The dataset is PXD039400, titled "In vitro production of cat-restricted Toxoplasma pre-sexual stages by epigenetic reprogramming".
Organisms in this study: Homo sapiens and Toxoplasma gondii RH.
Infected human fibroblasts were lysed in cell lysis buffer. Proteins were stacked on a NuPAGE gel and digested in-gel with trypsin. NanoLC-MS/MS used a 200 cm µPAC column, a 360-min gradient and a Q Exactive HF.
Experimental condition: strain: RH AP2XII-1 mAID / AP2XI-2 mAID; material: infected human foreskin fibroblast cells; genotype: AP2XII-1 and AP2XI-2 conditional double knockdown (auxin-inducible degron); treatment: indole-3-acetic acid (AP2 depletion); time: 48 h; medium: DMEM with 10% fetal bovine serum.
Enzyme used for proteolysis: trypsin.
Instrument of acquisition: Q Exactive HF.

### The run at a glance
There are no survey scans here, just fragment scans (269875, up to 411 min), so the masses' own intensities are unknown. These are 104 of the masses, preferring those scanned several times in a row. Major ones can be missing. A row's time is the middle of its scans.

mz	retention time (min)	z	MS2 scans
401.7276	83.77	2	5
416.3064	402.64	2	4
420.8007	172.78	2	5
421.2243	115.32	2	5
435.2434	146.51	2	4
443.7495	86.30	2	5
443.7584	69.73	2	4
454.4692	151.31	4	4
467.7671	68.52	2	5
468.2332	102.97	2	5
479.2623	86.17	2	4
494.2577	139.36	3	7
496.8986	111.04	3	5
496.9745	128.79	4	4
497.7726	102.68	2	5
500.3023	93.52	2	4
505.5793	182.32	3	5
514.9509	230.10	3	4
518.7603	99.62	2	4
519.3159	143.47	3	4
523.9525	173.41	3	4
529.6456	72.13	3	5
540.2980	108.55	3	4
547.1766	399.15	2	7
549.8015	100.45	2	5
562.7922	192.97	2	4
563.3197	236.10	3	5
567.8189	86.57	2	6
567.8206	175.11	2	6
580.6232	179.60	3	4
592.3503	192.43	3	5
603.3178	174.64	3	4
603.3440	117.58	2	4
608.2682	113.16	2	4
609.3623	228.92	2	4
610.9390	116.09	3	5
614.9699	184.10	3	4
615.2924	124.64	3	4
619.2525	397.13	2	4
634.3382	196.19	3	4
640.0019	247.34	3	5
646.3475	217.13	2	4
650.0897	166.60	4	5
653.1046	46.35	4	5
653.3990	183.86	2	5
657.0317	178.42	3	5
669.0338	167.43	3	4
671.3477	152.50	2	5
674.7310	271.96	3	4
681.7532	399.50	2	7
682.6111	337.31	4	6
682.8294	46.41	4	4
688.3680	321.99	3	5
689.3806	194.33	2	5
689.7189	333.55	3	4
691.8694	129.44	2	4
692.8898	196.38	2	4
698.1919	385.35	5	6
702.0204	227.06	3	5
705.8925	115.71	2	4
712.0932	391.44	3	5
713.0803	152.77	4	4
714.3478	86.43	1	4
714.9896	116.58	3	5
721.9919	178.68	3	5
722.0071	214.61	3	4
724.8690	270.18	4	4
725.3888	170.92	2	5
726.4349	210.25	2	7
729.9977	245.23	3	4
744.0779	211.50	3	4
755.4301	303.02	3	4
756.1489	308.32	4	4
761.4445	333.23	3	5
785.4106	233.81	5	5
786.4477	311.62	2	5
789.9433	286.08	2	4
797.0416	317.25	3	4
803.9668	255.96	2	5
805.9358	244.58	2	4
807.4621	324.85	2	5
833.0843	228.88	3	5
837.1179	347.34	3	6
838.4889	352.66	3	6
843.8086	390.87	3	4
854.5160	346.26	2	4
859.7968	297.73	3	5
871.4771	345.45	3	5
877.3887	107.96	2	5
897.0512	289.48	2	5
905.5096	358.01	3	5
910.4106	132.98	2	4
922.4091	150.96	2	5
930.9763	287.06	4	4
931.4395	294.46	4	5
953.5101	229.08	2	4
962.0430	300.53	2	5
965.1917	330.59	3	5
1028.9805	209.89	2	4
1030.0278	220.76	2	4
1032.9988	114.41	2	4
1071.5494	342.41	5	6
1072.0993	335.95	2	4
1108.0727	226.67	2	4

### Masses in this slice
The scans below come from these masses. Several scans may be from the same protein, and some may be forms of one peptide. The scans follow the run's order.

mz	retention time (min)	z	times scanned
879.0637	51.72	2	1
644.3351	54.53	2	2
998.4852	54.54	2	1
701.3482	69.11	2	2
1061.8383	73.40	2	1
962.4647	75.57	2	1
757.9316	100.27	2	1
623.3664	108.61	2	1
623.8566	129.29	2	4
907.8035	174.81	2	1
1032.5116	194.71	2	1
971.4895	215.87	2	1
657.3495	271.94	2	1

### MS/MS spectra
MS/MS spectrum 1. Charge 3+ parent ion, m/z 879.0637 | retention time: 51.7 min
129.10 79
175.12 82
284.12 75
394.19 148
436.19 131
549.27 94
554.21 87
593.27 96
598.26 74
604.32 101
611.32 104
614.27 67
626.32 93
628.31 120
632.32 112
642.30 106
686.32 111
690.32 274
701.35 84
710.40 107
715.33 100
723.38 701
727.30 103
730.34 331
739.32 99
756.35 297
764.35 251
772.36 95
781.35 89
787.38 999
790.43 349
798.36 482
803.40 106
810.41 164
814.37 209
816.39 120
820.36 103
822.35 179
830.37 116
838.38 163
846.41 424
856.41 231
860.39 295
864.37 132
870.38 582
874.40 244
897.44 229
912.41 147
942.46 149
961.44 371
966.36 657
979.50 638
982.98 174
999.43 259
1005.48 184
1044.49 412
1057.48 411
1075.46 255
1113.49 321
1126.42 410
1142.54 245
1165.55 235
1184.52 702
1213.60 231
Labelled peaks: 175.12 is y1 +R, 593.27 is y5, 690.32 is y6 +P, 787.38 is y7 +P, 394.19 is y7^2, 874.40 is y8 +S, 961.44 is y9 +S, 912.41 is y18^2, 614.27 is b7, 715.33 is b8 +T, 626.32 is y6-CH4SO, 723.38 is y7-CH4SO, 810.41 is y8-CH4SO, 856.41 is y8-H2O, 897.44 is y9-CH4SO, 1057.48 is y10-CH4SO, 860.39 is y17-NH3^2, 284.12 is int. PAD
Peptide: AASPADTTPSSVAGETAC[Carbamidomethyl]SSPPPSSM[Oxidation]R
Chance of being right: 0.90
Protein: Uncharacterized protein (BN1205_104260, V4Z8V4, Toxoplasma gondii)

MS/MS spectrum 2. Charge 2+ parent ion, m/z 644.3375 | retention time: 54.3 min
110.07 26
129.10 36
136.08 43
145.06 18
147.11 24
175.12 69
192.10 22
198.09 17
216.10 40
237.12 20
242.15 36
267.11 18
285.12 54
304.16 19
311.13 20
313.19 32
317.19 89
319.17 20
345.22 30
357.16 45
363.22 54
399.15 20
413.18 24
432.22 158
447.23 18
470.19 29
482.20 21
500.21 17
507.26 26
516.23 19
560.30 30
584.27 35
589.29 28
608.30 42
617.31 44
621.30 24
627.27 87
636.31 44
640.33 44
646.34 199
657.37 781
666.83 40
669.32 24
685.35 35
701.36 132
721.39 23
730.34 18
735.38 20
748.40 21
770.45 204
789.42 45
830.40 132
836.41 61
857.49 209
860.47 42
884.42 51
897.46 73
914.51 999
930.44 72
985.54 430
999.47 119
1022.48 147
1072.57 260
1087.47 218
Labelled peaks: 175.12 is y1 +R, 319.17 is y3 +SG, 447.23 is y4 +Q, 657.37 is y6 +PL, 770.45 is y7 +L, 857.49 is y8 +S, 914.51 is y9 +G, 985.54 is y10 +A, 1072.57 is y11 +S, 145.06 is b2 +SG, 216.10 is b3 +A, 640.33 is y6-NH3, 198.09 is b3-H2O, 285.12 is b4-H2O, 413.18 is b6-H2O, 500.21 is b7-H2O, 242.15 is int. LQ
Peptide: SGASAGSLPLQSGR
Chance of being right: 0.99
Protein: Uncharacterized protein (BN1205_104260, V4Z8V4, Toxoplasma gondii)

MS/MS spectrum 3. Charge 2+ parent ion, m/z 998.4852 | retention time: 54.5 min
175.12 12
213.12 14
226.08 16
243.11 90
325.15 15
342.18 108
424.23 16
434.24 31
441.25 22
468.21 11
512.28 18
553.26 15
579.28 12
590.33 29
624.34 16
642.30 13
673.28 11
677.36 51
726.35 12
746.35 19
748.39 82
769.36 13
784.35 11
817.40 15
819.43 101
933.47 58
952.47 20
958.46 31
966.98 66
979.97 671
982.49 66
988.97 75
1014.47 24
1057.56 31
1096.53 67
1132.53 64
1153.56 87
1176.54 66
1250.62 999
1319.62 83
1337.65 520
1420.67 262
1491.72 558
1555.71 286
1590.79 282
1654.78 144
Labelled peaks: 175.12 is y1 +R, 434.24 is y4 +ATS, 590.33 is y6 +GV, 677.36 is y7 +S, 748.39 is y8 +A, 819.43 is y9 +A, 982.49 is y10 +Y, 1096.53 is y11 +N, 1153.56 is y12 +G, 1250.62 is y13 +P, 1337.65 is y14 +S, 1555.71 is y16 +AM[Oxidation], 1654.78 is y17 +V, 243.11 is b2 +NQ, 342.18 is b3 +V, 441.25 is b4 +V, 512.28 is b5 +A, 746.35 is b7 +M[Oxidation]S, 1014.47 is b10 +PGN, 1319.62 is b13 +YAA, 1491.72 is y16-CH4SO, 769.36 is y16-H2O^2, 1590.79 is y17-CH4SO, 226.08 is b2-NH3, 325.15 is b3-NH3, 424.23 is b4-NH3, 642.30 is b6-NH3
Peptide: NQVVAM[Oxidation]SPGNYAASGVATSR
Chance of being right: 0.99
Protein: Uncharacterized protein (BN1205_104260, V4Z8V4, Toxoplasma gondii)

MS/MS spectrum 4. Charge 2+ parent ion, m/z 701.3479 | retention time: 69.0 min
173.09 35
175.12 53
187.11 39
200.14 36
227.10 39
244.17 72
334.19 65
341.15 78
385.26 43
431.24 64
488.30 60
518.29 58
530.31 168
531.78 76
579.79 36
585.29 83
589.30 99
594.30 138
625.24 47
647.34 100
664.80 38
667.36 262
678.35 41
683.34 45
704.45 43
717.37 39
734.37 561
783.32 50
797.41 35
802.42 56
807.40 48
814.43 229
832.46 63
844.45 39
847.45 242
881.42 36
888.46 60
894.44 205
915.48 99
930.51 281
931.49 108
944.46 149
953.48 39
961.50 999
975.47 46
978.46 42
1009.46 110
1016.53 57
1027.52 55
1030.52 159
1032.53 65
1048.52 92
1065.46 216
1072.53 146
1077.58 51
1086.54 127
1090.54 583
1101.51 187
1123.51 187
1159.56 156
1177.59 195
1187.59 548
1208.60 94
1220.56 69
Labelled peaks: 175.12 is y1 +R, 518.29 is y4 +ETL, 647.34 is y5 +E, 734.37 is y6 +S, 847.45 is y7 +L, 961.50 is y8 +N, 1090.54 is y9 +E, 1187.59 is y10 +P, 594.30 is y10^2, 944.46 is y8-NH3, 1072.53 is y9-H2O, 187.11 is a2, 227.10 is int. PE, 341.15 is int. PEN
Peptide: DVPENLSEETLR
Chance of being right: 0.99
Protein: Uncharacterized protein (BN1205_104260, V4Z8V4, Toxoplasma gondii)

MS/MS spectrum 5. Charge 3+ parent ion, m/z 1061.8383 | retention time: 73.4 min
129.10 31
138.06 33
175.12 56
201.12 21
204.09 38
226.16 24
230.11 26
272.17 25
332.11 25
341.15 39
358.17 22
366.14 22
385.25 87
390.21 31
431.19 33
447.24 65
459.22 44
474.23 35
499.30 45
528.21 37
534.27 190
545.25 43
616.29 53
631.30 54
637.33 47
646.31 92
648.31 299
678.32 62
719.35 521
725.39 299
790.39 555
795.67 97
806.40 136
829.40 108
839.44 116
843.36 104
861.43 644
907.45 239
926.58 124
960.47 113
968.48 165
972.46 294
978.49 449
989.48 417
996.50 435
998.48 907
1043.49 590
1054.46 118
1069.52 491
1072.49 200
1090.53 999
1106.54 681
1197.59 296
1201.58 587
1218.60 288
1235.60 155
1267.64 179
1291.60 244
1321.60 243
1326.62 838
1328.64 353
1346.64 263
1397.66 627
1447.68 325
Labelled peaks: 390.21 is y3 +GWK, 447.24 is y4 +G, 534.27 is y5 +S, 648.31 is y6 +N, 719.35 is y7 +A, 790.39 is y8 +A, 861.43 is y9 +A, 989.48 is y10 +Q, 1090.53 is y11 +T, 1218.60 is y12 +Q, 1346.64 is y13 +Q, 1447.68 is y14 +T, 226.16 is b2 +KP, 806.40 is b7, 907.45 is b8 +T, 978.49 is b9 +A, 1106.54 is b10 +Q, 129.10 is y1-H2O, 972.46 is y10-NH3, 1201.58 is y12-NH3, 1328.64 is y13-H2O, 960.47 is b9-H2O, 230.11 is int. TQ, 358.17 is int. TQQ
Peptide: KPSTTQYTAQQSNNWTQQTQAAANSGGWK at M+1
Chance of being right: 0.75
Competing matches: KPSTTQYTAQQ[Deamidated]SNNWTQQTQAAANSGGWK (confidence 0.10)
A deamidated peptide is hard to tell from a heavier isotope of the unmodified one.
Protein: Uncharacterized protein (BN1205_104260, V4Z8V4, Toxoplasma gondii)

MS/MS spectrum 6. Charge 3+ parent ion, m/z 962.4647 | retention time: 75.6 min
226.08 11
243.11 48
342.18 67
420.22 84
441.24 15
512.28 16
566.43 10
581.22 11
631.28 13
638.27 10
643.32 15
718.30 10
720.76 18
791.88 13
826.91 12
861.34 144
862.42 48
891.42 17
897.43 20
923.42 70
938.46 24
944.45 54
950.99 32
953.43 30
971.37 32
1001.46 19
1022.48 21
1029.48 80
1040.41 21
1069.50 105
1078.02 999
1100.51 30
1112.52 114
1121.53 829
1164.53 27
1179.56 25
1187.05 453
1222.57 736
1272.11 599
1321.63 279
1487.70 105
Labelled peaks: 420.22 is y4, 923.42 is y9, 826.91 is y17^2, 862.42 is y18^2 +A, 1029.48 is y21^2 +GNY, 1078.02 is y22^2 +P, 1121.53 is y23^2 +S, 1187.05 is y24^2 +M, 1222.57 is y25^2 +A, 1272.11 is y26^2 +V, 1321.63 is y27^2 +V, 243.11 is b2 +NQ, 342.18 is b3 +V, 441.24 is b4 +V, 512.28 is b5 +A, 643.32 is b6 +M, 1069.50 is y22-NH3^2, 1112.52 is y23-H2O^2, 226.08 is b2-NH3
Peptide: NQVVAMSPGNYAASGVATSRPAGYDGSTR at M+1
Chance of being right: 0.90
Protein: Uncharacterized protein (BN1205_104260, V4Z8V4, Toxoplasma gondii)

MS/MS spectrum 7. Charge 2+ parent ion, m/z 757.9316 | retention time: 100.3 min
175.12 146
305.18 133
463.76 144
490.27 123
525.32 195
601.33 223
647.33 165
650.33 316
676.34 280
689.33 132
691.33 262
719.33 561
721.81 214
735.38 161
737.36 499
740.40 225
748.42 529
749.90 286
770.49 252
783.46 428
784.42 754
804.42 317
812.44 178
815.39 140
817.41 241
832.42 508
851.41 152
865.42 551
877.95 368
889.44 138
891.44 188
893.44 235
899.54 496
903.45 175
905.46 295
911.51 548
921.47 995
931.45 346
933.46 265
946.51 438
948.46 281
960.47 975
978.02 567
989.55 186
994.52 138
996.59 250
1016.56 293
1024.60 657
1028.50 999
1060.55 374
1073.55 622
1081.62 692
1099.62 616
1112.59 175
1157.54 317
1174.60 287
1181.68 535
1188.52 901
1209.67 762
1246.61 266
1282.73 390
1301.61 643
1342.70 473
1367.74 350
Labelled peaks: 305.18 is y3 +TGK, 490.27 is y5 +GQ, 989.55 is y10, 525.32 is b5, 911.51 is b9, 1024.60 is b10 +L, 1081.62 is b11 +G, 1209.67 is b12 +Q, 1367.74 is b14 +TG, 1181.68 is a12, 748.42 is parent-H2O^2
Peptide: SPALRPFAALGQTGK at M+1
Chance of being right: 0.75
Protein: Uncharacterized protein (BN1205_104260, V4Z8V4, Toxoplasma gondii), if the peptide is right

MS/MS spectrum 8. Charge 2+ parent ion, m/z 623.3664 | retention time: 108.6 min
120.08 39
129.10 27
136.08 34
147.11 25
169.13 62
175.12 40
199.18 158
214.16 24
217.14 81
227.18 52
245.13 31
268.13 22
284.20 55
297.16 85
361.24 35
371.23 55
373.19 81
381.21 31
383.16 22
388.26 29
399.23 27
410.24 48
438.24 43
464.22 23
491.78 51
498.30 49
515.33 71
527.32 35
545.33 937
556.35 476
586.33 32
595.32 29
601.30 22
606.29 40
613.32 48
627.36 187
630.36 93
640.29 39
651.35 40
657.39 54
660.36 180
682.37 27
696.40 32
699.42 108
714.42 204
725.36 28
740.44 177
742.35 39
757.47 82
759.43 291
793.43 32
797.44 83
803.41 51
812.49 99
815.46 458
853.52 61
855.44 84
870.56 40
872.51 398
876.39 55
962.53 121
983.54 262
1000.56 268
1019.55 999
Labelled peaks: 147.11 is y1 +K, 388.26 is y3 +QI, 556.35 is y5 +PA, 657.39 is y6 +T, 714.42 is y7 +G, 815.46 is y8 +T, 962.53 is y9 +F, 1019.55 is y10 +G, 227.18 is b2 +LI, 284.20 is b3 +G, 129.10 is y1-H2O, 371.23 is y3-NH3, 696.40 is y7-H2O, 399.23 is y8-H2O^2, 199.18 is a2, 297.16 is int. PAQ, 410.24 is int. PAQI, 120.08 is Imm-F
Peptide: LIGFTGTPAQIK
Chance of being right: 0.99
Protein: SCO1/SenC domain-containing protein (BN1205_077000, A0A0F7V1B6, Toxoplasma gondii)

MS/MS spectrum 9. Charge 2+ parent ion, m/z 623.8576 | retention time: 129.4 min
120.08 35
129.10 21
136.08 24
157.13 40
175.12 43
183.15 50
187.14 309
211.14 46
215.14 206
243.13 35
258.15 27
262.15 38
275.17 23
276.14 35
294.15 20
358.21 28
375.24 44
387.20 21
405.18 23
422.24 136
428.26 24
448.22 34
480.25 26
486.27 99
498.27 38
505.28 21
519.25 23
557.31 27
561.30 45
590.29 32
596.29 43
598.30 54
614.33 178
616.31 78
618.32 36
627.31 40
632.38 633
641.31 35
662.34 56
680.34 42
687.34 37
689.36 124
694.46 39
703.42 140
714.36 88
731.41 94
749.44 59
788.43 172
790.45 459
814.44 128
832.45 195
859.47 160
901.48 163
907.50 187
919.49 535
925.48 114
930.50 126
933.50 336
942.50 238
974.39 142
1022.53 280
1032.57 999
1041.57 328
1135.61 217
Labelled peaks: 275.17 is y2 +QK, 422.24 is y3 +F, 632.38 is y5 +PL, 703.42 is y6 +A, 790.45 is y7 +S, 919.49 is y8 +E, 1032.57 is y9 +I, 215.14 is b2 +TL, 129.10 is y1-H2O, 258.15 is y2-NH3, 901.48 is y8-H2O, 187.14 is a2, 183.15 is int. PL-CO, 211.14 is int. PL, 243.13 is int. IE, 276.14 is int. FQ, 358.21 is int. PLF, 486.27 is int. PLFQ, 120.08 is Imm-F
Peptide: TLIESAPLFQK
Chance of being right: 0.99
Protein: Uncharacterized protein (BN1205_104260, V4Z8V4, Toxoplasma gondii)
Likely also present: TIVTTLQDSIR [z=2] - 175.12 is y1, 618.32 is y5, 731.41 is y6, 832.45 is y7, 933.50 is y8

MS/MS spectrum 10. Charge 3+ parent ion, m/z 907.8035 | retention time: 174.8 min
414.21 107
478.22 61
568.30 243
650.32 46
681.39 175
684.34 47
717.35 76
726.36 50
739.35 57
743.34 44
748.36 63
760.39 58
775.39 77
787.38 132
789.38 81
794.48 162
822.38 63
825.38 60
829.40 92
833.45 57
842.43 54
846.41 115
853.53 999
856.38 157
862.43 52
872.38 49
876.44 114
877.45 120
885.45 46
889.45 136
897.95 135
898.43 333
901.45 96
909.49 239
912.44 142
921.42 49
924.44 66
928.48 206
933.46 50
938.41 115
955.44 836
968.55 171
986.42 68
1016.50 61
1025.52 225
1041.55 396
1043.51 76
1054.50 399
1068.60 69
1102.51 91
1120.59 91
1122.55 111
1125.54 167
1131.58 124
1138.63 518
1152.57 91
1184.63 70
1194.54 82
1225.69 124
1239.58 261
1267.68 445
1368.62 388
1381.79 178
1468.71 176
Labelled peaks: 568.30 is y5, 955.44 is y9, 478.22 is y9^2, 1054.50 is y10 +V, 1125.54 is y11 +A, 1239.58 is y12 +N, 1368.62 is y13 +E, 912.44 is b10, 1025.52 is b11 +I, 414.21 is y4-NH3, 938.41 is y9-NH3, 1120.59 is b12-H2O
Peptide: DLGTAPGKDGILLVENAVGSQDHQAGR at M+3
Chance of being right: 0.90
Protein: Uncharacterized protein (BN1205_104260, V4Z8V4, Toxoplasma gondii)

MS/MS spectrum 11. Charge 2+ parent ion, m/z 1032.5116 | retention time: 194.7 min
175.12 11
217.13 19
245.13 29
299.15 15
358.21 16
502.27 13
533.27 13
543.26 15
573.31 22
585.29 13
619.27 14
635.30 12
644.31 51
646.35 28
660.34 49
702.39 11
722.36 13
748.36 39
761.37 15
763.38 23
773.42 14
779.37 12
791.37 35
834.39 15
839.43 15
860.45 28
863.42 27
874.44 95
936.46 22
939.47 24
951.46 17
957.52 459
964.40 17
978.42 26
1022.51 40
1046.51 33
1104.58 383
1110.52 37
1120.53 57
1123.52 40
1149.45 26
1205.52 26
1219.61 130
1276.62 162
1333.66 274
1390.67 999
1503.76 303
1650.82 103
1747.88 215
Labelled peaks: 175.12 is y1 +R, 502.27 is y5, 573.31 is y6 +A, 660.34 is y7 +S, 773.42 is y8 +L, 860.45 is y9 +S, 957.52 is y10 +P, 1104.58 is y11 +F, 1219.61 is y12 +D, 1276.62 is y13 +G, 1333.66 is y14 +G, 1390.67 is y15 +G, 1503.76 is y16 +L, 1650.82 is y17 +F, 1747.88 is y18 +P, 874.44 is y18^2, 543.26 is b6-H2O, 217.13 is int. PF-CO, 245.13 is int. PF, 358.21 is int. PFL
Peptide: TSGAPFLGGGDFPSLSAAANAR
Chance of being right: 0.99
Protein: Uncharacterized protein (BN1205_104260, V4Z8V4, Toxoplasma gondii)

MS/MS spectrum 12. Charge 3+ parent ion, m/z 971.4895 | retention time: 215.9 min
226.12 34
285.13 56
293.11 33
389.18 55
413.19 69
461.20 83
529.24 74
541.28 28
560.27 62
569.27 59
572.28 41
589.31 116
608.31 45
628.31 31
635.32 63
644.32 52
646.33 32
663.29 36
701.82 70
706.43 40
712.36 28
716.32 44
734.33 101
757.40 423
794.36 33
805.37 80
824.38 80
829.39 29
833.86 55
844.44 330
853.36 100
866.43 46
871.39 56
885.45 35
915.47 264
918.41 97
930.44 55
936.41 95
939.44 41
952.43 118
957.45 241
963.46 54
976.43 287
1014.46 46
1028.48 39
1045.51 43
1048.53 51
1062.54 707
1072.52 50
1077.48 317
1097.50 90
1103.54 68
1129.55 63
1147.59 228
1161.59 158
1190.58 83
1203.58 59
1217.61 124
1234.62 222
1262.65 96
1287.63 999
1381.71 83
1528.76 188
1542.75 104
Labelled peaks: 589.31 is y5, 757.40 is y7 +PA, 844.44 is y8 +S, 915.47 is y9 +A, 1062.54 is y10 +F, 1161.59 is y11 +V, 1262.65 is y12 +T, 635.32 is b5, 1203.58 is b10, 572.28 is y5-NH3, 1045.51 is y10-NH3, 1129.55 is y21-H2O^2, 389.18 is int. PQY, 569.27 is int. PPC[Carbamidomethyl]TL
Peptide: FVPQYPPC[Carbamidomethyl]TLPYNATVFASPAPPYGR at M+2
Chance of being right: 0.85
Protein: Uncharacterized protein (BN1205_104260, V4Z8V4, Toxoplasma gondii)

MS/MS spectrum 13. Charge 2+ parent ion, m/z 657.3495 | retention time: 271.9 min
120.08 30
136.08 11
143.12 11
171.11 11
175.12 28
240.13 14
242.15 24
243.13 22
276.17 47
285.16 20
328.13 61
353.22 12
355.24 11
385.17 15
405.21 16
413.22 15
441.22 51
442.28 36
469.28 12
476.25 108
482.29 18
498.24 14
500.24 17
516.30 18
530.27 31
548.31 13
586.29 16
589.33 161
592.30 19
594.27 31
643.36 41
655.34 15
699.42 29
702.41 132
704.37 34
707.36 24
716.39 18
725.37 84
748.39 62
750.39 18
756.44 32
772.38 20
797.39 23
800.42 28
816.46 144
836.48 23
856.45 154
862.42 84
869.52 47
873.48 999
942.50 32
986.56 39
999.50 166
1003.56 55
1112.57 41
Labelled peaks: 175.12 is y1 +R, 276.17 is y2 +T, 405.21 is y3 +E, 476.25 is y4 +A, 589.33 is y5 +L, 702.41 is y6 +L, 816.46 is y7 +N, 873.48 is y8 +G, 986.56 is y9 +L, 328.13 is b3 +C[Pyro-carbamidomethyl]IA, 441.22 is b4 +L, 498.24 is b5 +G, 725.37 is b7 +NL, 856.45 is y8-NH3, 594.27 is b6-H2O, 413.22 is a4, 143.12 is int. LG-CO, 171.11 is int. LG, 242.15 is int. ALG, 285.16 is int. LGN, 355.24 is int. IALG
Peptide: C[Pyro-carbamidomethyl]IALGNLLAETR
Chance of being right: 0.70
Protein: Uncharacterized protein (BN1205_104260, V4Z8V4, Toxoplasma gondii), if the peptide is right

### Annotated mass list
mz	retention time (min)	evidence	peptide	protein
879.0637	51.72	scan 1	AASPADTTPSSVAGETAC[Carbamidomethyl]SSPPPSSM[Oxidation]R	Uncharacterized protein (V4Z8V4)
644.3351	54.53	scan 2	SGASAGSLPLQSGR	Uncharacterized protein (V4Z8V4)
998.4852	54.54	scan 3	NQVVAM[Oxidation]SPGNYAASGVATSR	Uncharacterized protein (V4Z8V4)
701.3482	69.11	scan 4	DVPENLSEETLR	Uncharacterized protein (V4Z8V4)
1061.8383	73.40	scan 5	KPSTTQYTAQQSNNWTQQTQAAANSGGWK at M+1 (uncertain)	Uncharacterized protein (V4Z8V4)
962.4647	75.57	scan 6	NQVVAMSPGNYAASGVATSRPAGYDGSTR at M+1	Uncharacterized protein (V4Z8V4)
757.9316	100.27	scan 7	SPALRPFAALGQTGK at M+1 (uncertain)	Uncharacterized protein (V4Z8V4), if the peptide is right
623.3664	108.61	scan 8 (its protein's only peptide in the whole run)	LIGFTGTPAQIK	SCO1/SenC domain-containing protein (A0A0F7V1B6) (rests on one peptide)
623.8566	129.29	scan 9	TLIESAPLFQK	Uncharacterized protein (V4Z8V4)
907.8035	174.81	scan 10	DLGTAPGKDGILLVENAVGSQDHQAGR at M+3	Uncharacterized protein (V4Z8V4)
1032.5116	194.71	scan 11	TSGAPFLGGGDFPSLSAAANAR	Uncharacterized protein (V4Z8V4)
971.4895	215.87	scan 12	FVPQYPPC[Carbamidomethyl]TLPYNATVFASPAPPYGR at M+2	Uncharacterized protein (V4Z8V4)
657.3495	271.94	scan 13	C[Pyro-carbamidomethyl]IALGNLLAETR (uncertain)	Uncharacterized protein (V4Z8V4), if the peptide is right

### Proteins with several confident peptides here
- Scans 1, 2, 3, 4, 5, 6, 9, 10, 11 and 12: 10 peptides of Uncharacterized protein (BN1205_104260, V4Z8V4, Toxoplasma gondii). These scans cover residues 11-37, 414-436, 568-636, 757-783, 931-959 and 1031-1052 of its 1239 residues. Scans 7 and 13 may belong here too.